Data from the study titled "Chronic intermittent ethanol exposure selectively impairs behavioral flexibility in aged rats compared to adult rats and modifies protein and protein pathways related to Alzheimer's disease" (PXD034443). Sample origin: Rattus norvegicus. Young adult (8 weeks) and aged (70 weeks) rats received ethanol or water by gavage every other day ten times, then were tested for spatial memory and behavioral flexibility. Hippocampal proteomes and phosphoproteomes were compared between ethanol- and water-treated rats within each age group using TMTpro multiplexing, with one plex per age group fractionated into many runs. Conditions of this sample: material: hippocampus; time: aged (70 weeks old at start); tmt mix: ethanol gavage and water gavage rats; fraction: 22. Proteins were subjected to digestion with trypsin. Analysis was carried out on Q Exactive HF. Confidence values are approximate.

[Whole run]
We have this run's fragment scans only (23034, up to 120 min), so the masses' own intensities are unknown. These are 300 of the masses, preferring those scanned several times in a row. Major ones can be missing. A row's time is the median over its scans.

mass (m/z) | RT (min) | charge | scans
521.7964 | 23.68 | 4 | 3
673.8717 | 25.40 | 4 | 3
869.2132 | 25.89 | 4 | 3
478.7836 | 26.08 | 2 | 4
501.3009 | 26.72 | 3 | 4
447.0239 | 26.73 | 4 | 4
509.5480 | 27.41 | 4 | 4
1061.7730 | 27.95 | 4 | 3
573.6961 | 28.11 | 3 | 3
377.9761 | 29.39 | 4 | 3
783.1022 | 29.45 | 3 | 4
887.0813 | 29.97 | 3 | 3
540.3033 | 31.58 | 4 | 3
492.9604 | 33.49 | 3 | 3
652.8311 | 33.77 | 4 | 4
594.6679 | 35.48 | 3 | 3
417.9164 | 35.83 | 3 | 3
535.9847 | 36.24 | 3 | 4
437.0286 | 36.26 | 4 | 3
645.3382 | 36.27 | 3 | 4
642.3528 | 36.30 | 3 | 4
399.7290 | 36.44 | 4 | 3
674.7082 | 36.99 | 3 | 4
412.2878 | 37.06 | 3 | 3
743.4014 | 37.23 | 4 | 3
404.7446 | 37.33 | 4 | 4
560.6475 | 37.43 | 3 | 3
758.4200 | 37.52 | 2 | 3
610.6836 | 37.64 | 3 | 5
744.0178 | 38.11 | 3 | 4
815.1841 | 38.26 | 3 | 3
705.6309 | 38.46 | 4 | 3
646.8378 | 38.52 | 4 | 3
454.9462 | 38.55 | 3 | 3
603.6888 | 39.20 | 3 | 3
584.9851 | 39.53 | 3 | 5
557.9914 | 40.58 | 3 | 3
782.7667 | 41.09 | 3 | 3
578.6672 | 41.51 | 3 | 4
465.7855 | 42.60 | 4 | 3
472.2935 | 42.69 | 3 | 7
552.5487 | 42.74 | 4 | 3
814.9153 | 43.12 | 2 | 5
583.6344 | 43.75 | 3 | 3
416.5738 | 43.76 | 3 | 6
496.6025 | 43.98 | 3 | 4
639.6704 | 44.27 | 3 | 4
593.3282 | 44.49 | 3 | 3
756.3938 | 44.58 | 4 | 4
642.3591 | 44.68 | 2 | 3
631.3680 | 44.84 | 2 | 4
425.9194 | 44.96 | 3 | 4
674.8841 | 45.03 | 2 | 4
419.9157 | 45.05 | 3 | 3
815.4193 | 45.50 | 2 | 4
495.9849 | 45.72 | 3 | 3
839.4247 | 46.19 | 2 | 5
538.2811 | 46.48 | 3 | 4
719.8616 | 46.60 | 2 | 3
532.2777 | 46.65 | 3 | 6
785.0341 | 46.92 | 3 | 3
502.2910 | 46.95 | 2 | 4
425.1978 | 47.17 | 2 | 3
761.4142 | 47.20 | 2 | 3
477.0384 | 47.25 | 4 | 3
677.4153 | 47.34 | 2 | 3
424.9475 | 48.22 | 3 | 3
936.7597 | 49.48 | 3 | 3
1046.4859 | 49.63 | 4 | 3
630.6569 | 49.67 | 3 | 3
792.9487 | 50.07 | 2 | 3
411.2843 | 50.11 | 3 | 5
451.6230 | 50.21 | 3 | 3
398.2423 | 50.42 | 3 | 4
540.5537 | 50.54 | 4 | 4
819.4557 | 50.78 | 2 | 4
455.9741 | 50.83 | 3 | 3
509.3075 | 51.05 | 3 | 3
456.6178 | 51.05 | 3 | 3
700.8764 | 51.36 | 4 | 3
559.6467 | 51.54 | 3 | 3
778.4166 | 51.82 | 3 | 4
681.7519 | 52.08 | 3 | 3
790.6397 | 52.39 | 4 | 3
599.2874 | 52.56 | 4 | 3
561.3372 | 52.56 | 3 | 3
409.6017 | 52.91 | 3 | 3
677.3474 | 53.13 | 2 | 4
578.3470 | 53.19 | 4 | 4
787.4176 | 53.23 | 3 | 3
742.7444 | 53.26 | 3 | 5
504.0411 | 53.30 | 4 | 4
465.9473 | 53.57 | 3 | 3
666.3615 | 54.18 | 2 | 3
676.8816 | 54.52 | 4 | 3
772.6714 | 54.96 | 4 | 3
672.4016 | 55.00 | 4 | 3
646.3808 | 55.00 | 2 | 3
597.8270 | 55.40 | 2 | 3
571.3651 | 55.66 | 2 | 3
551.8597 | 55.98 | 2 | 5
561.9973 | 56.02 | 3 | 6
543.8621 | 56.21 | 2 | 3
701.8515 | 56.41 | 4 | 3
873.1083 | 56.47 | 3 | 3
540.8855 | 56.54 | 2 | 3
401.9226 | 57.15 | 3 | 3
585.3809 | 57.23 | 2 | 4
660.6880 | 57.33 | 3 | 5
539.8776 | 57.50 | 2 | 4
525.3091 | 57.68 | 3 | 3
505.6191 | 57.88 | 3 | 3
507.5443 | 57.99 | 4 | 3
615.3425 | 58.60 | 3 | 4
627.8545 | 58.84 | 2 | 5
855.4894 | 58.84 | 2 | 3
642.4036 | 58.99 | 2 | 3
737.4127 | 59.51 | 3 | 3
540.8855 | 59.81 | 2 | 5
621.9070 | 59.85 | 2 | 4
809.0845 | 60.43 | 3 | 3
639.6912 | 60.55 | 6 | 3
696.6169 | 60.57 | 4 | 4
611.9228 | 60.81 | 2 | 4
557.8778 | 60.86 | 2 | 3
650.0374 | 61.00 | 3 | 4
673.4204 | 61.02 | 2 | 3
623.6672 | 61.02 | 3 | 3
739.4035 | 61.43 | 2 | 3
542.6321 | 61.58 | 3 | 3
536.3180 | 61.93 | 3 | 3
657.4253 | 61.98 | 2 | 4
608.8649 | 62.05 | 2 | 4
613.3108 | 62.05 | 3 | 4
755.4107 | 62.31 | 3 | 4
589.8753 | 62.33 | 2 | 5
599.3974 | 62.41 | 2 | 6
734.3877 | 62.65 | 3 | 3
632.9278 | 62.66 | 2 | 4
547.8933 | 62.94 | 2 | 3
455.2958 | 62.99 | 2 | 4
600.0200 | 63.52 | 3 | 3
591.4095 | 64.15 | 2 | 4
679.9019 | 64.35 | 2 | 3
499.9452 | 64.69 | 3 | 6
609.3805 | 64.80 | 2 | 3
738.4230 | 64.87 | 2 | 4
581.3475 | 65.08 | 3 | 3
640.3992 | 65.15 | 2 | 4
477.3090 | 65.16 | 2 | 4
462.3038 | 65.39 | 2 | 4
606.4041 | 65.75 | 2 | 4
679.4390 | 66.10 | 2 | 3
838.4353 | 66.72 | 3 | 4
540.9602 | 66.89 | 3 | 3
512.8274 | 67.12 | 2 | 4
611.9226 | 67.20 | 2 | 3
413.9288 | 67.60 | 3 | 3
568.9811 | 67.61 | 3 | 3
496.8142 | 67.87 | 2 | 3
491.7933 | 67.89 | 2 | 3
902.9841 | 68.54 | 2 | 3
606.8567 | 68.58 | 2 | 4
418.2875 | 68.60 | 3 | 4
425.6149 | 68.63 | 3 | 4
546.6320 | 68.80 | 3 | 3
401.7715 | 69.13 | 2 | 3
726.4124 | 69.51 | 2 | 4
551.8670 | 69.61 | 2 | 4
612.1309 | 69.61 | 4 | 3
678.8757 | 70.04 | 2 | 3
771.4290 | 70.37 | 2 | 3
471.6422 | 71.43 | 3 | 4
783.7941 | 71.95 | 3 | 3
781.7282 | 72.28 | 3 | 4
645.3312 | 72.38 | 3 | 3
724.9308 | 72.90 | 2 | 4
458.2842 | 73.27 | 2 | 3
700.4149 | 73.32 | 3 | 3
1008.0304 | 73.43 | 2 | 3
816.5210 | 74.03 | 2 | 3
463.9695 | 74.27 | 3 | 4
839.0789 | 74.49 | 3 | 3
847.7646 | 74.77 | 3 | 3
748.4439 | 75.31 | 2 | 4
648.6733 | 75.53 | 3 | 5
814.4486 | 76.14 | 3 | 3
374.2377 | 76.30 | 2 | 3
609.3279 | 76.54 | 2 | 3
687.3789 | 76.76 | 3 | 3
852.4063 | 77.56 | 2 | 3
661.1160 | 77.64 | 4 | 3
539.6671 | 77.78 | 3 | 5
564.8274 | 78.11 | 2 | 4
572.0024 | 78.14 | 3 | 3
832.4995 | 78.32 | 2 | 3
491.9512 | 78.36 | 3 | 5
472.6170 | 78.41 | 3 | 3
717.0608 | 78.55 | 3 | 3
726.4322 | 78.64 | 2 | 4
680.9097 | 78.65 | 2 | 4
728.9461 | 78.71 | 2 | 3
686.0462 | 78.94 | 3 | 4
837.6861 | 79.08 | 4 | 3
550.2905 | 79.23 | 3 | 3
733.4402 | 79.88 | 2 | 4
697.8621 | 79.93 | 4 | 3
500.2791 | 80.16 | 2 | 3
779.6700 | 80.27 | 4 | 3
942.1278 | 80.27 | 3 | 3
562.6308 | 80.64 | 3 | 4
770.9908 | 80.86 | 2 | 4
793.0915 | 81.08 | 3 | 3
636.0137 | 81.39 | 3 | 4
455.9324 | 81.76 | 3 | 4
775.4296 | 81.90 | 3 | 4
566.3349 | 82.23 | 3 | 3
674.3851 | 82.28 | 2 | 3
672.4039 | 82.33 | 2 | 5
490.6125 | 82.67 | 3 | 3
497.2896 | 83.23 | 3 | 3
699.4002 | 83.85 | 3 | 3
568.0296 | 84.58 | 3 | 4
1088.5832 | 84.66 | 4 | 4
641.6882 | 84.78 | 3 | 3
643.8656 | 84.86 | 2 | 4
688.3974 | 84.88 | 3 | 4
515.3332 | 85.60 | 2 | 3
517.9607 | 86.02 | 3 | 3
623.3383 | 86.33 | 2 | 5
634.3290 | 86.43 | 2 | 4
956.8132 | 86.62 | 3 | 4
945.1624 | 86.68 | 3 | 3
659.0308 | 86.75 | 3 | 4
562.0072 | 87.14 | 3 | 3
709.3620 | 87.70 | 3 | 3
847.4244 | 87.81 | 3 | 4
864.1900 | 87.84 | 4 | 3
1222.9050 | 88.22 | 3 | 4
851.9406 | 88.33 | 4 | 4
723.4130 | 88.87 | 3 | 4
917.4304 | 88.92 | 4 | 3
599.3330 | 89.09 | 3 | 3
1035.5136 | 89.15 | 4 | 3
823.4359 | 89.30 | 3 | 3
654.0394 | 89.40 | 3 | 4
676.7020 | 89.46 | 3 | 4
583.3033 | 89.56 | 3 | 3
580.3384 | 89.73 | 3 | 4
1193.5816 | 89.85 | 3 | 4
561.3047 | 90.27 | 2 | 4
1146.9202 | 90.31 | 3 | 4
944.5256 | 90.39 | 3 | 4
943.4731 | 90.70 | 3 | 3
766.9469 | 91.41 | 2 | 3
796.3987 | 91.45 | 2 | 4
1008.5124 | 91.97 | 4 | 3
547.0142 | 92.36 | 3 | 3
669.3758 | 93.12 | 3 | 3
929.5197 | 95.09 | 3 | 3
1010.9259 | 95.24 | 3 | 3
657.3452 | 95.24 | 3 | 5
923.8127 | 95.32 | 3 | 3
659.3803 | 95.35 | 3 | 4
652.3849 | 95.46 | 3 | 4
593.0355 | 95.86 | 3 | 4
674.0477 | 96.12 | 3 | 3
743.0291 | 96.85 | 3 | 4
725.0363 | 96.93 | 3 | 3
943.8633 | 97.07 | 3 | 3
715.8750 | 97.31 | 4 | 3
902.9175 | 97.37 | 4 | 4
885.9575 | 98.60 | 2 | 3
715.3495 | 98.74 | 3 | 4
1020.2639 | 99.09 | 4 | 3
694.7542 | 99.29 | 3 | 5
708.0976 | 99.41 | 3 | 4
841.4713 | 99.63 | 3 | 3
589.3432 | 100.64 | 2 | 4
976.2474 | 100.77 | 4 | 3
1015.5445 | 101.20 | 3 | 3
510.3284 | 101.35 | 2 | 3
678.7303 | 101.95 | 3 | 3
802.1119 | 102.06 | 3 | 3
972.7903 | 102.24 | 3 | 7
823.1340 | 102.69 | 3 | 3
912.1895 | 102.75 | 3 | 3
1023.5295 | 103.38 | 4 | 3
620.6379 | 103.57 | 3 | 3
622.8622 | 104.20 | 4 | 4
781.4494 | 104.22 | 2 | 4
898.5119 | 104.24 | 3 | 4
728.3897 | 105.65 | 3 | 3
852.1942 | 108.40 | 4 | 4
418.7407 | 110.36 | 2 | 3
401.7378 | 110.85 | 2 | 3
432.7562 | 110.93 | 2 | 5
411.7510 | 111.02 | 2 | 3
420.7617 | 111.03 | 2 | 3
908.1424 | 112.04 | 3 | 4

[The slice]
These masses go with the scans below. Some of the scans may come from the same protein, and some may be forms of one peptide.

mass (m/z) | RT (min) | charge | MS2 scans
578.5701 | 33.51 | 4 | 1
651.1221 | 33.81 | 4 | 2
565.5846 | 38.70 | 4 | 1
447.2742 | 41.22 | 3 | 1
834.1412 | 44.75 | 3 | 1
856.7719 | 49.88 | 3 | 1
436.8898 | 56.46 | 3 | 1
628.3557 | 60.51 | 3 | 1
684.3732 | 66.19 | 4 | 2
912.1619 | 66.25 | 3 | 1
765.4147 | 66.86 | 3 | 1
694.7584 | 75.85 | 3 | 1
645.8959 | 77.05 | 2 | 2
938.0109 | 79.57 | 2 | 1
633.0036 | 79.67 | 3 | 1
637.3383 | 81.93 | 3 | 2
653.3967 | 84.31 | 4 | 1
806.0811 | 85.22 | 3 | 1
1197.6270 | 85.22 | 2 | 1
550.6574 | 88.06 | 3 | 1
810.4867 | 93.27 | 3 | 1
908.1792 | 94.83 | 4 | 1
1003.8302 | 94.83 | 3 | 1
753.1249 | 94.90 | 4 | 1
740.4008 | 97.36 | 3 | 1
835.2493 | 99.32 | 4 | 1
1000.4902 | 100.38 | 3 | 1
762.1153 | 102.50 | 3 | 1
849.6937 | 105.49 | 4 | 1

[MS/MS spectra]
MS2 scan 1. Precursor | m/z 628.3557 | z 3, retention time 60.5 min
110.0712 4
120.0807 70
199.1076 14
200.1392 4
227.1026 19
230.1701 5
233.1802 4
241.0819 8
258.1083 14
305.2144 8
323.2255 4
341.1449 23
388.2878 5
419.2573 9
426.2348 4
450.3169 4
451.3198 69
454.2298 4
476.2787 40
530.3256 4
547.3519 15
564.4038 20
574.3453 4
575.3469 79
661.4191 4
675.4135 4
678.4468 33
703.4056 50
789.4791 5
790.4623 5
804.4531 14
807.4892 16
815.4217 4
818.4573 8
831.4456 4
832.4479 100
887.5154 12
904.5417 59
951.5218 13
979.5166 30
Peak assignments: b5 = 832.4479, b3 = 575.3469, immonium F = 120.0807, y1 = 451.3198, y5 = 904.5417, b4 = 703.4056, b2 = 476.2787, y3 = 678.4468, b6 = 979.5166, int. PEN = 341.1449, y2 = 564.4038, int. PE = 227.1026, y4 = 807.4892, a3 = 547.3519, int. PE-28 = 199.1076, a5 = 804.4531, int. QE = 258.1083, a6 = 951.5218, y5-17 = 887.5154, b1 = 419.2573, intact tag = 305.2144, y4-18 = 789.4791, y4-17 = 790.4623, y3-17 = 661.4191, b5-17 = 815.4217, int. PENI = 454.2298, a4 = 675.4135
Candidates, best first:
1) (tmtpro)-NGVQEFPENIK(tmtpro) - confident
From: Leucine-rich repeat-containing protein 7 (Lrrc7, P70587)

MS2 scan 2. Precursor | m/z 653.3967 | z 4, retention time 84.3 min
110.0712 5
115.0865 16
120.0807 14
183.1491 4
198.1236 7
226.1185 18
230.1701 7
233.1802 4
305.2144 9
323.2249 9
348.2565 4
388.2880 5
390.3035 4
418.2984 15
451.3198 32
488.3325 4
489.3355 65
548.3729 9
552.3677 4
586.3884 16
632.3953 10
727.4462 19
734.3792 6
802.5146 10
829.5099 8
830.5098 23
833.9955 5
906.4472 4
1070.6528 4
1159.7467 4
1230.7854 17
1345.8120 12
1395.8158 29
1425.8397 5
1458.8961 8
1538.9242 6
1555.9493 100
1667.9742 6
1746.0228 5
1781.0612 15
Peak assignments: y11 = 1555.9493, b2 = 489.3355, b5 = 830.5098, y6 = 727.4462, int. PQ = 226.1185, y8 = 1230.7854, b3 = 586.3884, b1 = 418.2984, y13 = 1781.0612, immonium F = 120.0807, y9 = 1345.8120, a5 = 802.5146, intact tag = 305.2144, int. PLDAK(tmtpro) = 829.5099, y10 = 1458.8961, int. PQ-28 = 198.1236, y11-17 = 1538.9242, y12-17^2+ = 833.9955, a1 = 390.3035, y7 = 1159.7467
Candidates, best first:
1) (tmtpro)-IAPPFPQPLDAK(tmtpro)PLLTQR - confident
From: Leucine-rich repeat-containing protein 7 (Lrrc7, P70587)

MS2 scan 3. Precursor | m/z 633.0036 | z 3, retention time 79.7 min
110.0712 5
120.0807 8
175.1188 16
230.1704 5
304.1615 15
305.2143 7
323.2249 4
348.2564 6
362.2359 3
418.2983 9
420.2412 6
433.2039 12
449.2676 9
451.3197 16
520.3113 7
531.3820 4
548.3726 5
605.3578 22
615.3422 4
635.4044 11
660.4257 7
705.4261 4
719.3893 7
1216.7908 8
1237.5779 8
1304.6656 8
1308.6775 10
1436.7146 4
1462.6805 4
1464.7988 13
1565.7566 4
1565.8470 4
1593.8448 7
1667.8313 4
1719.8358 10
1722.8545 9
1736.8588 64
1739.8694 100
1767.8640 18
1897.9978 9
Peak assignments: y1 = 175.1188, y2 = 304.1615, b10 = 1464.7988, y3 = 433.2039, b1 = 418.2983, y10 = 1237.5779, intact tag = 305.2143, b11 = 1593.8448, b3 = 660.4257, a11 = 1565.8470, y12-17 = 1462.6805, b2 = 531.3820
Candidates, best first:
1) (tmtpro)-ILEVVNQVQDEER and a sodium ion in place of a proton (+21.982 Da), position not fixed by the fragments - probable
From: Endonuclease domain containing 1 (Endod1, D3ZIP8)

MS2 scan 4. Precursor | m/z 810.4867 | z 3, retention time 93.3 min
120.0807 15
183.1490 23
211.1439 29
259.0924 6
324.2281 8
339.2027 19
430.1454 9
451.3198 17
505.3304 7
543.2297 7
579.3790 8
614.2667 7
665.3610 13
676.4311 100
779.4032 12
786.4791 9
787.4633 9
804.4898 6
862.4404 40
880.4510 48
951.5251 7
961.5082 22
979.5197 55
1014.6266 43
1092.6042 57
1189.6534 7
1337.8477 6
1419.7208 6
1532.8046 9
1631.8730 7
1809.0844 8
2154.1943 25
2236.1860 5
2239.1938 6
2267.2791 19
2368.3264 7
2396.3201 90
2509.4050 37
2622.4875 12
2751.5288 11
Peak assignments: y3 = 676.4311, b7 = 1092.6042, b6 = 979.5197, b5 = 880.4510, y6 = 1014.6266, b5-18 = 862.4404, int. IP = 211.1439, int. IP-28 = 183.1490, b6-18 = 961.5082, int. PLQ = 339.2027, y1 = 451.3198, b3 = 665.3610, b4 = 779.4032, y4-17 = 787.4633, y4-18 = 786.4791, int. IPI = 324.2281, y2 = 579.3790, b2 = 505.3304, a6 = 951.5251, b8 = 1189.6534, y4 = 804.4898, y9 = 1337.8477
Candidates, best first:
1) (tmtpro)-SLC(cam)NTVIPIIPLQPQK(tmtpro) - confident
From: E3 ubiquitin-protein ligase (Ubr1, D5MTG9)

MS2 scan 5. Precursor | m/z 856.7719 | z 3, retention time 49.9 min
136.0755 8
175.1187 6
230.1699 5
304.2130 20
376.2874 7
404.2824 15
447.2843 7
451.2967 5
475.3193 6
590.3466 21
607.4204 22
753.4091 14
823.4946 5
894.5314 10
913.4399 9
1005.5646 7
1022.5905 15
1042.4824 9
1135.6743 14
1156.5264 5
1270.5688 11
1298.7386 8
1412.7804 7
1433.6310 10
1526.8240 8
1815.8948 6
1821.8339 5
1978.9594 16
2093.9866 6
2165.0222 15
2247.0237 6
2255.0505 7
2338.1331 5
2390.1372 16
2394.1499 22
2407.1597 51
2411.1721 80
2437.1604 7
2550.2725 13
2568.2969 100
Peak assignments: parent = 2568.2969, y2 = 607.4204, b3 = 590.3466, y2^2+ = 304.2130, y13 = 1978.9594, y6 = 1022.5905, b1 = 404.2824, y15 = 2165.0222, b4 = 753.4091, y7 = 1135.6743, b8 = 1270.5688, b9 = 1433.6310, y5 = 894.5314, b5 = 913.4399, b6 = 1042.4824, y8 = 1298.7386, y10 = 1526.8240, immonium Y = 136.0755, y6-17 = 1005.5646, y9 = 1412.7804, a1 = 376.2874, y1 = 175.1187, y12 = 1815.8948, b2 = 475.3193, y14 = 2093.9866, y4 = 823.4946, b7 = 1156.5264
Candidates, best first:
1) (tmtpro)-VADYC(cam)ENNYIQATDK(tmtpro)R - confident
From: Abl interactor 1 (Abi1, Q9QZM5)

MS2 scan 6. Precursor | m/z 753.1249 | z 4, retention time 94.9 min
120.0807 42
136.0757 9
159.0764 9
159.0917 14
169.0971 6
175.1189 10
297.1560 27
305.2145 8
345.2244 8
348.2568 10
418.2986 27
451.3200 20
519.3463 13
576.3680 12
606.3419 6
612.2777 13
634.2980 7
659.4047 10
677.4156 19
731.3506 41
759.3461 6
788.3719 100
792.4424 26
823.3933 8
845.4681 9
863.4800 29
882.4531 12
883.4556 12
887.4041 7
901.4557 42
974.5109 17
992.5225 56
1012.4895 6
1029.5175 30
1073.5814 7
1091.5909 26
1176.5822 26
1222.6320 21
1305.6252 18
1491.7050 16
Peak assignments: y7 = 788.3719, b7 = 992.5225, immonium F = 120.0807, y8 = 901.4557, y6 = 731.3506, y9 = 1029.5175, b6 = 863.4800, b1 = 418.2986, int. PAQ = 297.1560, b5 = 792.4424, b8 = 1091.5909, y10 = 1176.5822, b9 = 1222.6320, b4 = 677.4156, y11 = 1305.6252, b7-18 = 974.5109, y12 = 1491.7050, immonium W = 159.0917, b2 = 519.3463, int. PAQWE = 612.2777, b3 = 576.3680, b4-18 = 659.4047, y1 = 175.1189, b6-18 = 845.4681, int. TG = 159.0764, y3 = 345.2244, intact tag = 305.2145, y5 = 634.2980, b8-18 = 1073.5814, int. PA = 169.0971, y9-17 = 1012.4895, int. PAQWEF = 759.3461
Candidates, best first:
1) (tmtpro)-ITGTN(deam)AEVMPAQWEFQIGPC(cam)EGIR - confident
From: Glutamine synthetase (Glul, P09606)

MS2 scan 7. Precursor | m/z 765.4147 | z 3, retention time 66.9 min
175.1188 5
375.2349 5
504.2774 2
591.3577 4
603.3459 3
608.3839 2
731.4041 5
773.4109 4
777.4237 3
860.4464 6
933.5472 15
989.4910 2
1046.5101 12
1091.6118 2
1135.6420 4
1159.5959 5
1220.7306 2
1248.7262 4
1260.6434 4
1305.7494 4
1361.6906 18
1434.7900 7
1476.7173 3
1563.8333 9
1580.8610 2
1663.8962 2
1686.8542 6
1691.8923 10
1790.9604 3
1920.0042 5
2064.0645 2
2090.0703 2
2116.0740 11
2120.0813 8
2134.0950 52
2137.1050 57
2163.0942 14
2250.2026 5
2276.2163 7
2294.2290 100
Peak assignments: parent = 2294.2290, y12 = 1361.6906, b5 = 933.5472, y9 = 1046.5101, b12 = 1691.8923, b11 = 1563.8333, b10 = 1434.7900, y15 = 1686.8542, y7 = 860.4464, b14 = 1920.0042, y10 = 1159.5959, y3 = 375.2349, y1 = 175.1188, y6 = 731.4041, b11-18^2+ = 773.4109, b7 = 1135.6420, b9 = 1305.7494, b2-17 = 591.3577, y11 = 1260.6434, b8 = 1248.7262, b13 = 1790.9604, y13 = 1476.7173, y5 = 603.3459, a12 = 1663.8962, a8 = 1220.7306, b2 = 608.3839, y8 = 989.4910, y4 = 504.2774
Candidates, best first:
1) (tmtpro)-FRPIDTTLGEEQVELSR - confident
From: Calcineurin B homologous protein 3 (Tesc, A0ABK0LJW1)

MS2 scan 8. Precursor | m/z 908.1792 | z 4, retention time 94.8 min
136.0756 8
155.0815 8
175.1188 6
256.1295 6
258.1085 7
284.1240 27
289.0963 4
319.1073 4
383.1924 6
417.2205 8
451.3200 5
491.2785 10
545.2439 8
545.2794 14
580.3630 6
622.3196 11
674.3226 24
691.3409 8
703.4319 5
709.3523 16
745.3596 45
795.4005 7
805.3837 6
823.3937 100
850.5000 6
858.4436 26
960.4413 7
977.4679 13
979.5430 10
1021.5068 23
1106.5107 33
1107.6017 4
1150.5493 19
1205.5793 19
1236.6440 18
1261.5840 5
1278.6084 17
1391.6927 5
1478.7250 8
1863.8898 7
Peak assignments: b5 = 823.3937, y6 = 745.3596, b8 = 1106.5107, int. PGE = 284.1240, y7 = 858.4436, y5 = 674.3226, y8 = 1021.5068, y9 = 1150.5493, b9 = 1205.5793, y10 = 1278.6084, b4 = 709.3523, y4 = 545.2794, b7 = 977.4679, b3 = 622.3196, b2 = 491.2785, b4-18 = 691.3409, y3 = 417.2205, immonium Y = 136.0756, int. PG = 155.0815, y12 = 1478.7250, a5 = 795.4005, b15 = 1863.8898, int. QE = 258.1085, b7-17 = 960.4413, b5-18 = 805.3837, int. PGEV = 383.1924, y1 = 175.1188, y11 = 1391.6927, y10-17 = 1261.5840, int. C(cam)Q = 289.0963, int. C(cam)SA = 319.1073
Candidates, best first:
1) (tmtpro)-GEMSNPGEVC(cam)SALNLC(cam)QSLQEYLAEQNQR - confident
From: Prosaposin (Psap, P10960)

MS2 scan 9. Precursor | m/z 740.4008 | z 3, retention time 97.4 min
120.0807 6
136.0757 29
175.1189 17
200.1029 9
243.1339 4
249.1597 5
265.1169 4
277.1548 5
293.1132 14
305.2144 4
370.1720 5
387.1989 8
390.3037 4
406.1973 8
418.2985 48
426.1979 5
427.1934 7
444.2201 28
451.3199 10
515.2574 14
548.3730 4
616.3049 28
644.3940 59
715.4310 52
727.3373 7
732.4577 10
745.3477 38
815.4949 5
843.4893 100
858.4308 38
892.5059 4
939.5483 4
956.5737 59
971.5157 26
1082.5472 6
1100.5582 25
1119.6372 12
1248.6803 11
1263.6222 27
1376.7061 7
Peak assignments: b5 = 843.4893, b3 = 644.3940, b6 = 956.5737, b4 = 715.4310, b1 = 418.2985, y7 = 745.3477, y8 = 858.4308, immonium Y = 136.0757, y4 = 444.2201, y6 = 616.3049, y11 = 1263.6222, y9 = 971.5157, y10 = 1100.5582, y1 = 175.1189, int. YE = 293.1132, y5 = 515.2574, b7 = 1119.6372, b8 = 1248.6803, int. AQ = 200.1029, int. LYE = 406.1973, y3 = 387.1989, y12 = 1376.7061, y4-17 = 427.1934, y7-18 = 727.3373, y10-18 = 1082.5472, int. PEAQ = 426.1979, int. LY = 277.1548, y3-17 = 370.1720, int. LY-28 = 249.1597, a5 = 815.4949, b6-17 = 939.5483, a1 = 390.3037, int. EL = 243.1339, int. YE-28 = 265.1169, intact tag = 305.2144
Candidates, best first:
1) (tmtpro)-LPEAQLYELLETAGPDR - confident
From: Zinc finger CCCH-type antiviral protein 1 (Zc3hav1, Q8K3Y6)

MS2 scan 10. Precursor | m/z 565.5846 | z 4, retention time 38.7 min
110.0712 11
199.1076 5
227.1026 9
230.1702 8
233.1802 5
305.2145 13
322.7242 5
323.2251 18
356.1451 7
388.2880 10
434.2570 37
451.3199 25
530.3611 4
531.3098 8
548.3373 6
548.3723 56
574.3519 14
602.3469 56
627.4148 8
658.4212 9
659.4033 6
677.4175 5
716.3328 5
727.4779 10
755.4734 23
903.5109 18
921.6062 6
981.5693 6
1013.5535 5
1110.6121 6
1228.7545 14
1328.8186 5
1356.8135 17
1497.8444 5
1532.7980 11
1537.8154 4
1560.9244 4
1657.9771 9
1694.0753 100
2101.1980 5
Peak assignments: b3 = 602.3469, y2 = 548.3723, b1 = 434.2570, y1 = 451.3199, int. PPK(tmtpro)Q = 755.4734, y5 = 903.5109, b7 = 1356.8135, b6 = 1228.7545, a3 = 574.3519, intact tag = 305.2145, int. PE = 227.1026, int. PK(tmtpro)Q = 658.4212, y9 = 1657.9771, int. PPK(tmtpro) = 627.4148, b2 = 531.3098, int. PEE = 356.1451, y3-18 = 659.4033, int. PPK(tmtpro)QPE = 981.5693, int. PE-28 = 199.1076, y6-18 = 1013.5535, a7 = 1328.8186, y3 = 677.4175, y2-18 = 530.3611, y8 = 1560.9244
Candidates, best first:
1) (tmtpro)-EPAPPK(tmtpro)QPEEPK(tmtpro) - confident
From: Prosaposin (Psap, P10960)

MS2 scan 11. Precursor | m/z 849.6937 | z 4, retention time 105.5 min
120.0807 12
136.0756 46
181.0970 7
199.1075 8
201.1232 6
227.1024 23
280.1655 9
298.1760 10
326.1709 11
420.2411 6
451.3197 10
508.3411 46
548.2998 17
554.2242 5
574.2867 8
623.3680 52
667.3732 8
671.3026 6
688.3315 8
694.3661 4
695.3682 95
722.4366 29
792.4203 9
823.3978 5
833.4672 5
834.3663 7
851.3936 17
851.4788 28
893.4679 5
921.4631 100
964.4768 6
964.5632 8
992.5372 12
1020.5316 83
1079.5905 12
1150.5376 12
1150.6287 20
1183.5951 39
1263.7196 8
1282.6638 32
Peak assignments: b5 = 921.4631, b3 = 695.3682, b6 = 1020.5316, y3 = 623.3680, immonium Y = 136.0756, y2 = 508.3411, b7 = 1183.5951, b8 = 1282.6638, y4 = 722.4366, y5 = 851.4788, int. PE = 227.1024, y8 = 1150.6287, b2 = 548.2998, immonium F = 120.0807, y7 = 1079.5905, a6 = 992.5372, int. PEV = 326.1709, int. VPT = 298.1760, y1 = 451.3197, b4 = 792.4203, int. VPT-18 = 280.1655, int. PTVFEN = 688.3315, int. PT = 199.1075, y6 = 964.5632, a3 = 667.3732, y9 = 1263.7196, int. PTVFE = 574.2867, int. PT-18 = 181.0970, b1 = 420.2411, int. TV = 201.1232, a5 = 893.4679, y5-18 = 833.4672, int. FENY = 554.2242
Candidates, best first:
1) (tmtpro)-DQFPEVYVPTVFENYIADIEVDGK(tmtpro) - confident
From: a variant or close relative of Transforming protein RhoA (Rhoa, P61589)

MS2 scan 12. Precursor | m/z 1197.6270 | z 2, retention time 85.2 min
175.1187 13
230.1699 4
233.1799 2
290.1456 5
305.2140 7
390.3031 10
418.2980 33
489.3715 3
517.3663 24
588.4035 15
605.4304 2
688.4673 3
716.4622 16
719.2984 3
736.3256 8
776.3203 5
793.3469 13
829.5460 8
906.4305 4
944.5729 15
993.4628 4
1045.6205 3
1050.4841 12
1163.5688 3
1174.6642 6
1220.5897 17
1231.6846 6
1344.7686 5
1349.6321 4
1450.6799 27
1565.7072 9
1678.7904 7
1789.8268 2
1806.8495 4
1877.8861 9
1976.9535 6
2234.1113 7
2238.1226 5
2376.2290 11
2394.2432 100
Peak assignments: parent = 2394.2432, b1 = 418.2980, y14 = 1450.6799, b2 = 517.3663, y12 = 1220.5897, b4 = 716.4622, b6 = 944.5729, b3 = 588.4035, y1 = 175.1187, y7 = 793.3469, y10 = 1050.4841, a1 = 390.3031, y18 = 1877.8861, y15 = 1565.7072, y6 = 736.3256, b5 = 829.5460, intact tag = 305.2140, y16 = 1678.7904, b9 = 1231.6846, y19 = 1976.9535, b8 = 1174.6642, y7-17 = 776.3203, y2 = 290.1456, b10 = 1344.7686, y8 = 906.4305, y13 = 1349.6321, y17 = 1806.8495, y9 = 993.4628, b7 = 1045.6205, a2 = 489.3715, y11 = 1163.5688, y6-17 = 719.2984, a4 = 688.4673, y17-17 = 1789.8268
Candidates, best first:
1) (tmtpro)-LVAQLDTEGIGSLGPGYEDR - confident
From: Immunoglobulin superfamily member 8 (Igsf8, A0A8I6ANQ3)

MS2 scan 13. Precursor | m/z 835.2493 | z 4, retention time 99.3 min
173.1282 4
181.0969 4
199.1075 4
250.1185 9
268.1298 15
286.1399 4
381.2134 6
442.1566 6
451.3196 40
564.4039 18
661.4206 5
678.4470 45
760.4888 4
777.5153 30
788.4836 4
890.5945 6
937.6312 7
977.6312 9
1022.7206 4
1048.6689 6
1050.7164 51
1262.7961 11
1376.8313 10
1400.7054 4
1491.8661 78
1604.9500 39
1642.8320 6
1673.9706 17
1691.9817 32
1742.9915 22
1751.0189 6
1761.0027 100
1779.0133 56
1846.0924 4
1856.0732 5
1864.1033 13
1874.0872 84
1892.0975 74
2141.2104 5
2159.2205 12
Peak assignments: b11-18 = 1761.0027, b12-18 = 1874.0872, b8 = 1491.8661, b12 = 1892.0975, b11 = 1779.0133, b4 = 1050.7164, y3 = 678.4470, y1 = 451.3196, b9 = 1604.9500, b10 = 1691.9817, y4 = 777.5153, y2 = 564.4039, b10-18 = 1673.9706, int. PTS-18 = 268.1298, a12 = 1864.1033, b15-18 = 2159.2205, b6 = 1262.7961, b7 = 1376.8313, y6 = 977.6312, b3 = 937.6312, int. PDND = 442.1566, y5 = 890.5945, y7 = 1048.6689, a11 = 1751.0189, y3-17 = 661.4206, y4-17 = 760.4888, int. PT = 199.1075, a4 = 1022.7206, int. PT-18 = 181.0969, int. PTS = 286.1399
Candidates, best first:
1) (tmtpro)-K(tmtpro)LSIPDNDLSSLPTSIASLVNLK(tmtpro) - confident
From: Leucine-rich repeat-containing protein 7 (Lrrc7, P70587)

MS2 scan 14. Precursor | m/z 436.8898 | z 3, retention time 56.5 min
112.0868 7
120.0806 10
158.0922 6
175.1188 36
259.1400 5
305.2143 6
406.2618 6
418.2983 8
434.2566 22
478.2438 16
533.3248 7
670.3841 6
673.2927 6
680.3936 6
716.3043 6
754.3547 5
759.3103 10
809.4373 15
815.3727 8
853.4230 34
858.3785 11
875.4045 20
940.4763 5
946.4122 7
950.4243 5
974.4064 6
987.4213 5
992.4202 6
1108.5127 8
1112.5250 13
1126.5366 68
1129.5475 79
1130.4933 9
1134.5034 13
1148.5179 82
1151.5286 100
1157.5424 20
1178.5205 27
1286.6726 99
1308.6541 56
Peak assignments: parent = 1308.6541, y1 = 175.1188, b1 = 434.2566, y7 = 875.4045, y4 = 478.2438, y7-17 = 858.3785, y6-17 = 759.3103, immonium F = 120.0806, b2 = 533.3248, immonium R-17 = 112.0868, y1-17 = 158.0922, b3 = 680.3936, intact tag = 305.2143, a1 = 406.2618, y2-17 = 259.1400
Candidates, best first:
1) (tmtpro)-EVFEMATR and a sodium ion in place of a proton (+21.982 Da), position not fixed by the fragments - probable
From: Transforming protein RhoA (Rhoa, P61589)

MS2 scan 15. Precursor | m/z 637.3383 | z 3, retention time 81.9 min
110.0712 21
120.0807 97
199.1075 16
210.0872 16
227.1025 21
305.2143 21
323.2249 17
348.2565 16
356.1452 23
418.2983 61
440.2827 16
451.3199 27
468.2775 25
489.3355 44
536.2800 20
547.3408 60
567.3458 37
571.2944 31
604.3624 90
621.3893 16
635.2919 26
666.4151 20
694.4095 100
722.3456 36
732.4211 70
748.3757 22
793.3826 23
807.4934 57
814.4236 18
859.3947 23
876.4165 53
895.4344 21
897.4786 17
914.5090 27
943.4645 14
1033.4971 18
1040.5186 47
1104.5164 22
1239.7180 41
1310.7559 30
Peak assignments: b3 = 694.4095, immonium F = 120.0807, b1 = 418.2983, b2 = 547.3408, b4 = 807.4934, y5-64 = 571.2944, y5 = 635.2919, int. PEE = 356.1452, y6 = 748.3757, intact tag = 305.2143, a3 = 666.4151
Candidates, best first:
1) (tmtpro)-LEFLPEEIGQM(ox)QR - confident
From: Leucine-rich repeat-containing protein 7 (Lrrc7, P70587)

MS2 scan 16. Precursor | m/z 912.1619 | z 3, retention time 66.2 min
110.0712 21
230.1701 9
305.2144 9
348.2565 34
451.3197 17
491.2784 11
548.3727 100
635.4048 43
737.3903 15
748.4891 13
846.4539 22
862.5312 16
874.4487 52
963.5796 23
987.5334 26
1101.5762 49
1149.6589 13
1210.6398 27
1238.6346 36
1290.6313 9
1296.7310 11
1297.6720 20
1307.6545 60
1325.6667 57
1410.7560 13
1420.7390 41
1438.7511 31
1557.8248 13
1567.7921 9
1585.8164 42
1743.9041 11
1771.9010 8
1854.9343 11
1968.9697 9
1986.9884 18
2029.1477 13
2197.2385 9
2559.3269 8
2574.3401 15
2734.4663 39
Peak assignments: y2 = 548.3727, b10-18 = 1307.6545, b10 = 1325.6667, b6 = 874.4487, b8 = 1101.5762, y3 = 635.4048, b12 = 1585.8164, b11-18 = 1420.7390, parent = 2734.4663, b9 = 1238.6346, b11 = 1438.7511, a9 = 1210.6398, b7 = 987.5334, y6 = 963.5796, a6 = 846.4539, immonium H = 110.0712, a10 = 1297.6720, b15 = 1986.9884, y1 = 451.3197, y5 = 862.5312, b5 = 737.3903, a11 = 1410.7560, y4 = 748.4891, y7 = 1149.6589, a12 = 1557.8248, y8 = 1296.7310, b14-18 = 1854.9343, a13 = 1743.9041, intact tag = 305.2144, b15-18 = 1968.9697, b13 = 1771.9010
Candidates, best first:
1) (tmtpro)-FNGGGHINHSIFWTNLSPK(tmtpro) - confident
From: Superoxide dismutase [Mn], mitochondrial (Sod2, P07895)

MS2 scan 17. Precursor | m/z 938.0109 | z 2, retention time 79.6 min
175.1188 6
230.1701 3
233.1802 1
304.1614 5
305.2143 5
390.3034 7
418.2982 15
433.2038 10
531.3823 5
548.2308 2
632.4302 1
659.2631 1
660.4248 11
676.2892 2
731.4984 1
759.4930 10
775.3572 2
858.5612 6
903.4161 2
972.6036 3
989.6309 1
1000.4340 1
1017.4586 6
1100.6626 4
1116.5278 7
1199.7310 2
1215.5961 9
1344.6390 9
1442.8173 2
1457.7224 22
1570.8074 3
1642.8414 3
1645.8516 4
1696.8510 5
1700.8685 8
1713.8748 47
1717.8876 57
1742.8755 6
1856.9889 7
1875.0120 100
Relative to scan 3, the neutral mass is about 21.98 Da lighter. Shared peaks include scan 3's b1, b2, b3, y1, y2 and y3. Moved by the same mass: that scan's b10 to 1442.8173, y10 to 1215.5961.
Peak assignments: parent = 1875.0120, y12 = 1457.7224, b1 = 418.2982, b3 = 660.4248, y3 = 433.2038, b4 = 759.4930, y11 = 1344.6390, y10 = 1215.5961, y9 = 1116.5278, a1 = 390.3034, y1 = 175.1188, y8 = 1017.4586, b5 = 858.5612, b2 = 531.3823, intact tag = 305.2143, y2 = 304.1614, b7 = 1100.6626, b6 = 972.6036, b8 = 1199.7310, y6 = 775.3572, y5 = 676.2892, b10 = 1442.8173, y4 = 548.2308, y7 = 903.4161, y8-17 = 1000.4340, y5-17 = 659.2631, a4 = 731.4984, a3 = 632.4302
Candidates, best first:
1) (tmtpro)-ILEVVNQVQDEER - confident
From: Endonuclease domain containing 1 (Endod1, D3ZIP8)

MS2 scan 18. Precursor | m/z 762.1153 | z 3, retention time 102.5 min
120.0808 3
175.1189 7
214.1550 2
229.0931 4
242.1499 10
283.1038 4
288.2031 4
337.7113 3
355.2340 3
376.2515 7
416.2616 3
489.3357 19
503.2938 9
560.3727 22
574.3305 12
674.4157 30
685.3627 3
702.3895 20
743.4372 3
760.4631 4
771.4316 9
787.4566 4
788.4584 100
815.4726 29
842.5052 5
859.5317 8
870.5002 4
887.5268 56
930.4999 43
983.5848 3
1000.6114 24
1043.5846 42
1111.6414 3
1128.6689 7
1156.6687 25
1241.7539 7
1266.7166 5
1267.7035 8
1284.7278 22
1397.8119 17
Peak assignments: b5 = 788.4584, b6 = 887.5268, y8 = 930.4999, y9 = 1043.5846, b4 = 674.4157, y7 = 815.4726, y10 = 1156.6687, b7 = 1000.6114, y11 = 1284.7278, b3 = 560.3727, y6 = 702.3895, b2 = 489.3357, y12 = 1397.8119, y5 = 574.3305, int. LQ = 242.1499, b5-17 = 771.4316, y4 = 503.2938, a6 = 859.5317, y11-17 = 1267.7035, b1 = 376.2515, y1 = 175.1189, b9 = 1241.7539, b8 = 1128.6689, y11-18 = 1266.7166, int. NN = 229.0931, y2 = 288.2031, a5 = 760.4631, b6-17 = 870.5002, y3 = 416.2616, b8-17 = 1111.6414, int. LQL = 355.2340, y6-17 = 685.3627, b7-17 = 983.5848, int. LQ-28 = 214.1550
Candidates, best first:
1) (tmtpro)-ALANNVLQLLDIQASQLR - confident
From: Abl interactor 1 (Abi1, Q9QZM5)

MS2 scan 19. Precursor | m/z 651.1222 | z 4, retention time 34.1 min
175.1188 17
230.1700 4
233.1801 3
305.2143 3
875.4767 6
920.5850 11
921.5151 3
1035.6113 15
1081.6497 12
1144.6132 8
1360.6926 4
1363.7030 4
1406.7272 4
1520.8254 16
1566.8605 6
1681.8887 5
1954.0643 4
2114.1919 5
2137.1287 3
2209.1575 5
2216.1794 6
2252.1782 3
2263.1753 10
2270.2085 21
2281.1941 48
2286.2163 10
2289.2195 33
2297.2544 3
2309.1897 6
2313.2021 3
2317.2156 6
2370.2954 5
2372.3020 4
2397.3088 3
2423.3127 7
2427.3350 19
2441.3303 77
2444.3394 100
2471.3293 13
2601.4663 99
Peak assignments: parent = 2601.4663, b15 = 2427.3350, y1 = 175.1188, y11 = 1520.8254, y6 = 1035.6113, b5 = 1081.6497, y5 = 920.5850, b10 = 1566.8605, b11 = 1681.8887, b12 = 2114.1919, intact tag = 305.2143
Candidates, best first:
1) (tmtpro)-GEASK(tmtpro)PTTADN(deam)K(tmtpro)VVDR - likely
From: Microtubule-associated protein 6 (Map6, Q63560), if the peptide is right

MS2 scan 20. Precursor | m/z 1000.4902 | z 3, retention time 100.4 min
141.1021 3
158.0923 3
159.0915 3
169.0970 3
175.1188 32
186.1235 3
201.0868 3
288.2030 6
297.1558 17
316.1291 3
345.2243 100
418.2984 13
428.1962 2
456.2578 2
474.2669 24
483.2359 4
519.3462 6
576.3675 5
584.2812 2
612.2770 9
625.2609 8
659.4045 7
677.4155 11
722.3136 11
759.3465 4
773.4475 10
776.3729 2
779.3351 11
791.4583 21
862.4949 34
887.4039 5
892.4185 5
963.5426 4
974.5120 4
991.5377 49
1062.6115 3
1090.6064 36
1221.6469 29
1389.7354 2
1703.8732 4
Relative to scan 6, the neutral mass is about 10.02 Da lighter. The peaks in common include scan 6's b1, b2, b3, b4, y1 and y3.
Peak assignments: y3 = 345.2243, b7 = 991.5377, b8 = 1090.6064, b6 = 862.4949, y1 = 175.1188, b9 = 1221.6469, y4 = 474.2669, b5 = 791.4583, int. PAQ = 297.1558, b1 = 418.2984, y7 = 779.3351, y6 = 722.3136, b4 = 677.4155, b5-18 = 773.4475, int. PAQWE = 612.2770, y5 = 625.2609, b4-18 = 659.4045, b2 = 519.3462, y2 = 288.2030, y8 = 892.4185, b3 = 576.3675, b7-17 = 974.5120, int. PAQWEF = 759.3465, b13 = 1703.8732, a7 = 963.5426, int. PAQW = 483.2359, int. PA = 169.0970, int. AE = 201.0868, int. WE = 316.1291, a8 = 1062.6115, immonium W = 159.0915, int. PA-28 = 141.1021, y1-17 = 158.0923, b11 = 1389.7354, y10^2+ = 584.2812, y4-18 = 456.2578, int. MPAQ = 428.1962
Candidates, best first:
1) (tmtpro)-ITGTNAEVMPAQWEFQIGPC(triox)EGIR - probable
From: Glutamine synthetase (Glul, P09606)

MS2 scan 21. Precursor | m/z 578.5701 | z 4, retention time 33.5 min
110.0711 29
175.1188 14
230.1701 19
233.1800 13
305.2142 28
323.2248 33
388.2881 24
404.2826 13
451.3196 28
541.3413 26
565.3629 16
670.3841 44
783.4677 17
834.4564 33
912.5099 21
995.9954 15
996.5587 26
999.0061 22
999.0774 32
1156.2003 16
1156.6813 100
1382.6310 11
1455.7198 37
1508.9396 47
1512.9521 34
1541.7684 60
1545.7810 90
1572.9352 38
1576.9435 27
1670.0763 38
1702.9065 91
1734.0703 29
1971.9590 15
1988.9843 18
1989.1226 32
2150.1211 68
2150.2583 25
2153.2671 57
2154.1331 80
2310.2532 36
Peak assignments: no ion series assigned
Candidates, best first: none found

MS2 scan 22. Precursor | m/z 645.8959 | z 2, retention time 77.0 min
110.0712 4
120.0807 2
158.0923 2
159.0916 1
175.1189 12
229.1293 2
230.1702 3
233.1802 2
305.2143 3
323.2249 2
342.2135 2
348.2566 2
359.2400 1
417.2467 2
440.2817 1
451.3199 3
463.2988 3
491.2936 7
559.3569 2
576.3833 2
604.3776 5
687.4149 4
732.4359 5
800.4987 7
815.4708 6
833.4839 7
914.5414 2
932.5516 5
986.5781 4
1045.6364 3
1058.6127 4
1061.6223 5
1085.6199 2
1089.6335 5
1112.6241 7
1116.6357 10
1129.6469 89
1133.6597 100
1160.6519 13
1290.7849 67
Peak assignments: parent = 1290.7849, y1 = 175.1189, y7 = 800.4987, b4 = 833.4839, b1 = 491.2936, b4-18 = 815.4708, b2 = 604.3776, b5 = 932.5516, b3 = 732.4359, y6 = 687.4149, intact tag = 305.2143, a1 = 463.2988, b6 = 1045.6364, y1-17 = 158.0923, b5-18 = 914.5414, y2-17 = 229.1293, y3-17 = 342.2135, y5 = 559.3569, a2 = 576.3833, y3 = 359.2400, immonium W = 159.0916
Candidates, best first:
1) (tmtpro)-WIQTVLAR - confident
From: E3 ubiquitin-protein ligase (Ubr1, D5MTG9)

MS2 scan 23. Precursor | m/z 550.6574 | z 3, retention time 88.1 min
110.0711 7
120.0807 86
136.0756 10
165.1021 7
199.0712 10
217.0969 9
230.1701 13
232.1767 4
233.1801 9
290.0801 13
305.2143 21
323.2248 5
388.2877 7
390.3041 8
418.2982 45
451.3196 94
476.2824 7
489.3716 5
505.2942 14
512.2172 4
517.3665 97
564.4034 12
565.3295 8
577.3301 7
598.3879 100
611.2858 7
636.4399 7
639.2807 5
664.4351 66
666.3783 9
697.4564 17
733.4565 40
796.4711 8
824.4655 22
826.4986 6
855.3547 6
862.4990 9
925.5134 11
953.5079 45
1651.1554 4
Peak assignments: y2 = 598.3879, b2 = 517.3665, y1 = 451.3196, immonium F = 120.0807, b3 = 664.4351, b5 = 953.5079, b1 = 418.2982, b4 = 824.4655, intact tag = 305.2143, y3 = 697.4564, int. C(cam)E = 290.0801, a5 = 925.5134, a1 = 390.3041, a4 = 796.4711, a3 = 636.4399, y4 = 826.4986, a2 = 489.3716
Candidates, best first:
1) (tmtpro)-LVFC(cam)EVFK(tmtpro) - confident
From: Glutamine synthetase (Glul, P09606)

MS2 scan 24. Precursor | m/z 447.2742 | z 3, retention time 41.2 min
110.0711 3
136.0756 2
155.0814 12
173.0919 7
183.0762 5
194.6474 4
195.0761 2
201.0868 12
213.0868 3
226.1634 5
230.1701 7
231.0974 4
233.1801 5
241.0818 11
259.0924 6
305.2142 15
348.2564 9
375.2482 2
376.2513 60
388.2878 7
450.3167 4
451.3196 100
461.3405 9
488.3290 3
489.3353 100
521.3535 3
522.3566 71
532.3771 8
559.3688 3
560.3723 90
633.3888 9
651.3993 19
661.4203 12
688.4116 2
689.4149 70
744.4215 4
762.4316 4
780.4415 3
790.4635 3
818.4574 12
Peak assignments: y1 = 451.3196, b2 = 489.3353, b3 = 560.3723, y2 = 522.3566, b4 = 689.4149, b1 = 376.2513, y3 = 651.3993, intact tag = 305.2142, b5 = 818.4574, a4 = 661.4203, int. AE = 201.0868, int. EE-18 = 241.0818, y3-18 = 633.3888, a1 = 348.2564, a2 = 461.3405, a3 = 532.3771, int. AE-28 = 173.0919, int. EE = 259.0924, int. AE-18 = 183.0762, y1^2+ = 226.1634, y4-18 = 762.4316, int. EE-28 = 231.0974, y4 = 780.4415, a5 = 790.4635
Candidates, best first:
1) (tmtpro)-ALAEEAK(tmtpro) - probable

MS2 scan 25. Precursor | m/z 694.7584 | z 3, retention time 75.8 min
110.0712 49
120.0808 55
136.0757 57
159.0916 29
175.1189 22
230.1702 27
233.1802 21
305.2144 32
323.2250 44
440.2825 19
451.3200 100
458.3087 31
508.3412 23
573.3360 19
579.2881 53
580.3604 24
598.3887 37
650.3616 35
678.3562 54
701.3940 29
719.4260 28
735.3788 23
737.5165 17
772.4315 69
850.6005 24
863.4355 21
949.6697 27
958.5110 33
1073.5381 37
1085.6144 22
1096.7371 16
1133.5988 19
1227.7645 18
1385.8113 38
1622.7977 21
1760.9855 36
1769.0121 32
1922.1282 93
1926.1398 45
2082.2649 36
Against scan 23, this peptide measures about 432.30 Da heavier. Shared peaks include that scan's y1 and y2. Moved by the same mass: scan 23's b1 to 850.6005 (b2 here), b2 to 949.6697 (b3 here), b3 to 1096.7371 (b4 here), b5 to 1385.8113 (b6 here).
Peak assignments: y1 = 451.3200, immonium F = 120.0808, b6 = 1385.8113, y2 = 598.3887, parent = 2082.2649, intact tag = 305.2144, b3 = 949.6697, b2 = 850.6005, y6 = 1133.5988, b1 = 737.5165, b4 = 1096.7371
Candidates, best first:
1) (tmtpro)-K(tmtpro)LVFC(cam)EVFK(tmtpro) - confident
From: Glutamine synthetase (Glul, P09606)

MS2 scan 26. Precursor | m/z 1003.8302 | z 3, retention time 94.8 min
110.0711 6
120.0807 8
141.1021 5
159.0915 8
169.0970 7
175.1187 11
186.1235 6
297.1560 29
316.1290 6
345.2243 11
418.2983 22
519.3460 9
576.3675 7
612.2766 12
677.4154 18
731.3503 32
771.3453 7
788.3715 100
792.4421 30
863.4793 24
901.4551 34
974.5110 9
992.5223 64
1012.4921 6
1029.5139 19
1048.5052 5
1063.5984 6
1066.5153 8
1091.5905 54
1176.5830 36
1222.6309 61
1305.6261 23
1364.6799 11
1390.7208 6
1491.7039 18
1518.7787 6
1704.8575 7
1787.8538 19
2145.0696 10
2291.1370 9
The same neutral mass as scan 6, at another charge and at about the same time. The peaks in common include scan 6's y3, y6, y7, y8, y9, y10, y11 and y12.
Peak assignments: y7 = 788.3715, b7 = 992.5223, b9 = 1222.6309, b8 = 1091.5905, y10 = 1176.5830, y8 = 901.4551, y6 = 731.3503, b5 = 792.4421, int. PAQ = 297.1560, b6 = 863.4793, y11 = 1305.6261, b1 = 418.2983, y15 = 1787.8538, y9 = 1029.5139, y12 = 1491.7039, b4 = 677.4154, int. PAQWE = 612.2766, y1 = 175.1187, y3 = 345.2243, b2 = 519.3460, b7-18 = 974.5110, immonium W = 159.0915, immonium F = 120.0807, int. PA = 169.0970, b13 = 1704.8575, b3 = 576.3675, y7-17 = 771.3453, y9-17 = 1012.4921, a8 = 1063.5984, b11 = 1390.7208, int. WE = 316.1290, b12 = 1518.7787, int. PA-28 = 141.1021
Candidates, best first:
1) (tmtpro)-ITGTN(deam)AEVMPAQWEFQIGPC(cam)EGIR - confident
From: Glutamine synthetase (Glul, P09606)

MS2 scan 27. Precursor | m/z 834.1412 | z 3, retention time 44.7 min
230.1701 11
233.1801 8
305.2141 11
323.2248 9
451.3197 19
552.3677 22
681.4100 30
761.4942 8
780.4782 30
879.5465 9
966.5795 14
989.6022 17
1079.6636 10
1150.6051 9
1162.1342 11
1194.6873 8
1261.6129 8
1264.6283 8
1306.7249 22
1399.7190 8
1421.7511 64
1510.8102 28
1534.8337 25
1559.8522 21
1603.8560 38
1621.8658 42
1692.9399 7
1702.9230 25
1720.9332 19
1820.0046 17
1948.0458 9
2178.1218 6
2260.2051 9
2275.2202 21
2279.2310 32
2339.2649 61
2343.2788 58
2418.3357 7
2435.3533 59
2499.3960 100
Peak assignments: b7 = 1421.7511, b9 = 1621.8658, b9-18 = 1603.8560, y3 = 681.4100, y4 = 780.4782, b8 = 1534.8337, b10-18 = 1702.9230, y2 = 552.3677, b6 = 1306.7249, y1 = 451.3197, b10 = 1720.9332, b3 = 989.6022, b11 = 1820.0046, y6 = 966.5795, intact tag = 305.2141, y7 = 1079.6636, y5 = 879.5465, y8 = 1194.6873, a10 = 1692.9399
Candidates, best first:
1) (tmtpro)-HK(tmtpro)DTTDDLSVVETK(tmtpro) - confident
From: Gap junction protein (Gjc3, F1LPT0)

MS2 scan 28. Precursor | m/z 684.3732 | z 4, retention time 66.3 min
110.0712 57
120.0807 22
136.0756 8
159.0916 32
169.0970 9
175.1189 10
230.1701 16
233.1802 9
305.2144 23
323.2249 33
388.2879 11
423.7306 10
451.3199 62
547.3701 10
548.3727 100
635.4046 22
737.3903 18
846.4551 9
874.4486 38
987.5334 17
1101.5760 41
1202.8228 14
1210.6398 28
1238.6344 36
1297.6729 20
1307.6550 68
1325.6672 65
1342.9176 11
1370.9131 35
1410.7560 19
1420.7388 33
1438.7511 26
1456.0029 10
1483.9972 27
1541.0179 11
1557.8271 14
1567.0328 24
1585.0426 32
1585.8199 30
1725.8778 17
The same neutral mass as scan 16, in a different charge state and at about the same time. Shared peaks include that scan's b8, b9, b10, b11, b12, y1, y2 and y3.
Peak assignments: y2 = 548.3727, b10-18 = 1307.6550, b10 = 1325.6672, y1 = 451.3199, immonium H = 110.0712, b8 = 1101.5760, b6 = 874.4486, b9 = 1238.6344, b11-18 = 1420.7388, immonium W = 159.0916, b12 = 1585.8199, a9 = 1210.6398, b11 = 1438.7511, intact tag = 305.2144, immonium F = 120.0807, y3 = 635.4046, a10 = 1297.6729, a11 = 1410.7560, b5 = 737.3903, b7 = 987.5334, a12 = 1557.8271, a6 = 846.4551
Candidates, best first:
1) (tmtpro)-FNGGGHINHSIFWTNLSPK(tmtpro) - confident
From: Superoxide dismutase [Mn], mitochondrial (Sod2, P07895)

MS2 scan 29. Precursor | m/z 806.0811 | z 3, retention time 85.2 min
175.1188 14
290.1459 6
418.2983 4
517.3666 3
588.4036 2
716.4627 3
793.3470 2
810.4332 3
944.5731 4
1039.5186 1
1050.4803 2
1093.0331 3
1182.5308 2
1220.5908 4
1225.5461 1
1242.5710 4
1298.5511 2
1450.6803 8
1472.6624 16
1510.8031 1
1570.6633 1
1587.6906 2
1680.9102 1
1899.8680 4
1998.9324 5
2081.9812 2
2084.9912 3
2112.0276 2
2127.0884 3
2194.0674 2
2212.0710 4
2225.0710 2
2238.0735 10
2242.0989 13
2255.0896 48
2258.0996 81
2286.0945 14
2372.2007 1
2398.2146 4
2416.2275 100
Compared with scan 12, the neutral mass is about 21.98 Da heavier. Shared peaks include that scan's b3, b4, b6, y1, y2, y7, y10 and y12. Moved by the same mass: that scan's y14 to 1472.6624, y15 to 1587.6906, y18 to 1899.8680, y19 to 1998.9324.
Peak assignments: parent = 2416.2275, y14 = 1472.6624, y1 = 175.1188, b19 = 2242.0989, y2 = 290.1459, y19 = 1998.9324, b6 = 944.5731, y12 = 1220.5908, y18 = 1899.8680, b1 = 418.2983, b2 = 517.3666, b18 = 2127.0884, b4 = 716.4627, b3 = 588.4036, y7 = 793.3470, b19-17 = 2225.0710, y15 = 1587.6906, y10 = 1050.4803, b12 = 1510.8031, b14 = 1680.9102, y15-17 = 1570.6633
Candidates, best first:
1) (tmtpro)-LVAQLDTEGIGSLGPGYEDR with a sodium ion in place of a proton (+21.982 Da) (unlocalised) - probable
From: Immunoglobulin superfamily member 8 (Igsf8, A0A8I6ANQ3)

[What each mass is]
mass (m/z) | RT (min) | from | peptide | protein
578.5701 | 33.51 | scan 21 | not assigned | -
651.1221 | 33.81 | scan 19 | (tmtpro)-GEASK(tmtpro)PTTADN(deam)K(tmtpro)VVDR (uncertain) | Map6, if the peptide is right
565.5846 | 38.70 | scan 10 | (tmtpro)-EPAPPK(tmtpro)QPEEPK(tmtpro) | Psap
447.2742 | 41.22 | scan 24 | (tmtpro)-ALAEEAK(tmtpro) | -
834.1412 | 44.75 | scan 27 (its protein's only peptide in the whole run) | (tmtpro)-HK(tmtpro)DTTDDLSVVETK(tmtpro) | Gjc3 (rests on one peptide)
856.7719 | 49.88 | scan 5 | (tmtpro)-VADYC(cam)ENNYIQATDK(tmtpro)R | Abi1
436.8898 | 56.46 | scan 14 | (tmtpro)-EVFEMATR with a sodium ion in place of a proton (+21.982 Da); the site is not settled | Rhoa
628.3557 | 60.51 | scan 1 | (tmtpro)-NGVQEFPENIK(tmtpro) | Lrrc7
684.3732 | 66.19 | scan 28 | (tmtpro)-FNGGGHINHSIFWTNLSPK(tmtpro) | Sod2
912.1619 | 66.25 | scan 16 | (tmtpro)-FNGGGHINHSIFWTNLSPK(tmtpro) | Sod2
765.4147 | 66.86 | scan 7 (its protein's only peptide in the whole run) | (tmtpro)-FRPIDTTLGEEQVELSR | Tesc (rests on one peptide)
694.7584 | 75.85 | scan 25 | (tmtpro)-K(tmtpro)LVFC(cam)EVFK(tmtpro) | Glul
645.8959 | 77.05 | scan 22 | (tmtpro)-WIQTVLAR | Ubr1
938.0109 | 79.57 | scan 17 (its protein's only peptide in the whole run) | (tmtpro)-ILEVVNQVQDEER | Endod1 (rests on one peptide)
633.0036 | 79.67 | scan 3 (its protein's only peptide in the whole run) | (tmtpro)-ILEVVNQVQDEER with a sodium ion in place of a proton (+21.982 Da) (unlocalised) | Endod1 (rests on one peptide)
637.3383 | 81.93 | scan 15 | (tmtpro)-LEFLPEEIGQM(ox)QR | Lrrc7
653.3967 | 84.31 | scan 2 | (tmtpro)-IAPPFPQPLDAK(tmtpro)PLLTQR | Lrrc7
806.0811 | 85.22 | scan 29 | (tmtpro)-LVAQLDTEGIGSLGPGYEDR and a sodium ion in place of a proton (+21.982 Da), position not fixed by the fragments | Igsf8
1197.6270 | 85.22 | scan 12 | (tmtpro)-LVAQLDTEGIGSLGPGYEDR | Igsf8
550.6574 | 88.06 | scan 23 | (tmtpro)-LVFC(cam)EVFK(tmtpro) | Glul
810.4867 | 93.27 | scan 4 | (tmtpro)-SLC(cam)NTVIPIIPLQPQK(tmtpro) | Ubr1
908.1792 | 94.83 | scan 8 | (tmtpro)-GEMSNPGEVC(cam)SALNLC(cam)QSLQEYLAEQNQR | Psap
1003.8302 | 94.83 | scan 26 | (tmtpro)-ITGTN(deam)AEVMPAQWEFQIGPC(cam)EGIR | Glul
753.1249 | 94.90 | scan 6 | (tmtpro)-ITGTN(deam)AEVMPAQWEFQIGPC(cam)EGIR | Glul
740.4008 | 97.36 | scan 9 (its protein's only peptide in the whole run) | (tmtpro)-LPEAQLYELLETAGPDR | Zc3hav1 (rests on one peptide)
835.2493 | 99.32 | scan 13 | (tmtpro)-K(tmtpro)LSIPDNDLSSLPTSIASLVNLK(tmtpro) | Lrrc7
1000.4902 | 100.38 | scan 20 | (tmtpro)-ITGTNAEVMPAQWEFQIGPC(triox)EGIR | Glul
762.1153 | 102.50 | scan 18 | (tmtpro)-ALANNVLQLLDIQASQLR | Abi1
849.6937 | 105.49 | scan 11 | (tmtpro)-DQFPEVYVPTVFENYIADIEVDGK(tmtpro) | a variant or close relative of Rhoa

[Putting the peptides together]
- Scans 1, 2, 13 and 15: 4 peptides of Leucine-rich repeat-containing protein 7 (Lrrc7, P70587). These scans cover residues 73-95, 102-112, 357-369 and 726-743 of its 1490 residues.
- Scans 4 and 22: 2 peptides of E3 ubiquitin-protein ligase (Ubr1, D5MTG9). These scans cover residues 1205-1220 and 1238-1245 of its 1757 residues.
- Scans 5 and 18: 2 peptides of Abl interactor 1 (Abi1, Q9QZM5). These scans cover residues 29-44 and 67-84 of its 476 residues.
- Scans 6, 20, 23, 25 and 26: 3 peptides of Glutamine synthetase (Glul, P09606). These scans cover residues 95-103 and 190-213 of its 373 residues.
- Scans 8 and 10: 2 peptides of Prosaposin (Psap, P10960). These scans cover residues 123-151 and 411-422 of its 554 residues.
- Scans 11 and 14: 2 peptides of Transforming protein RhoA (Rhoa, P61589) or of its close relatives.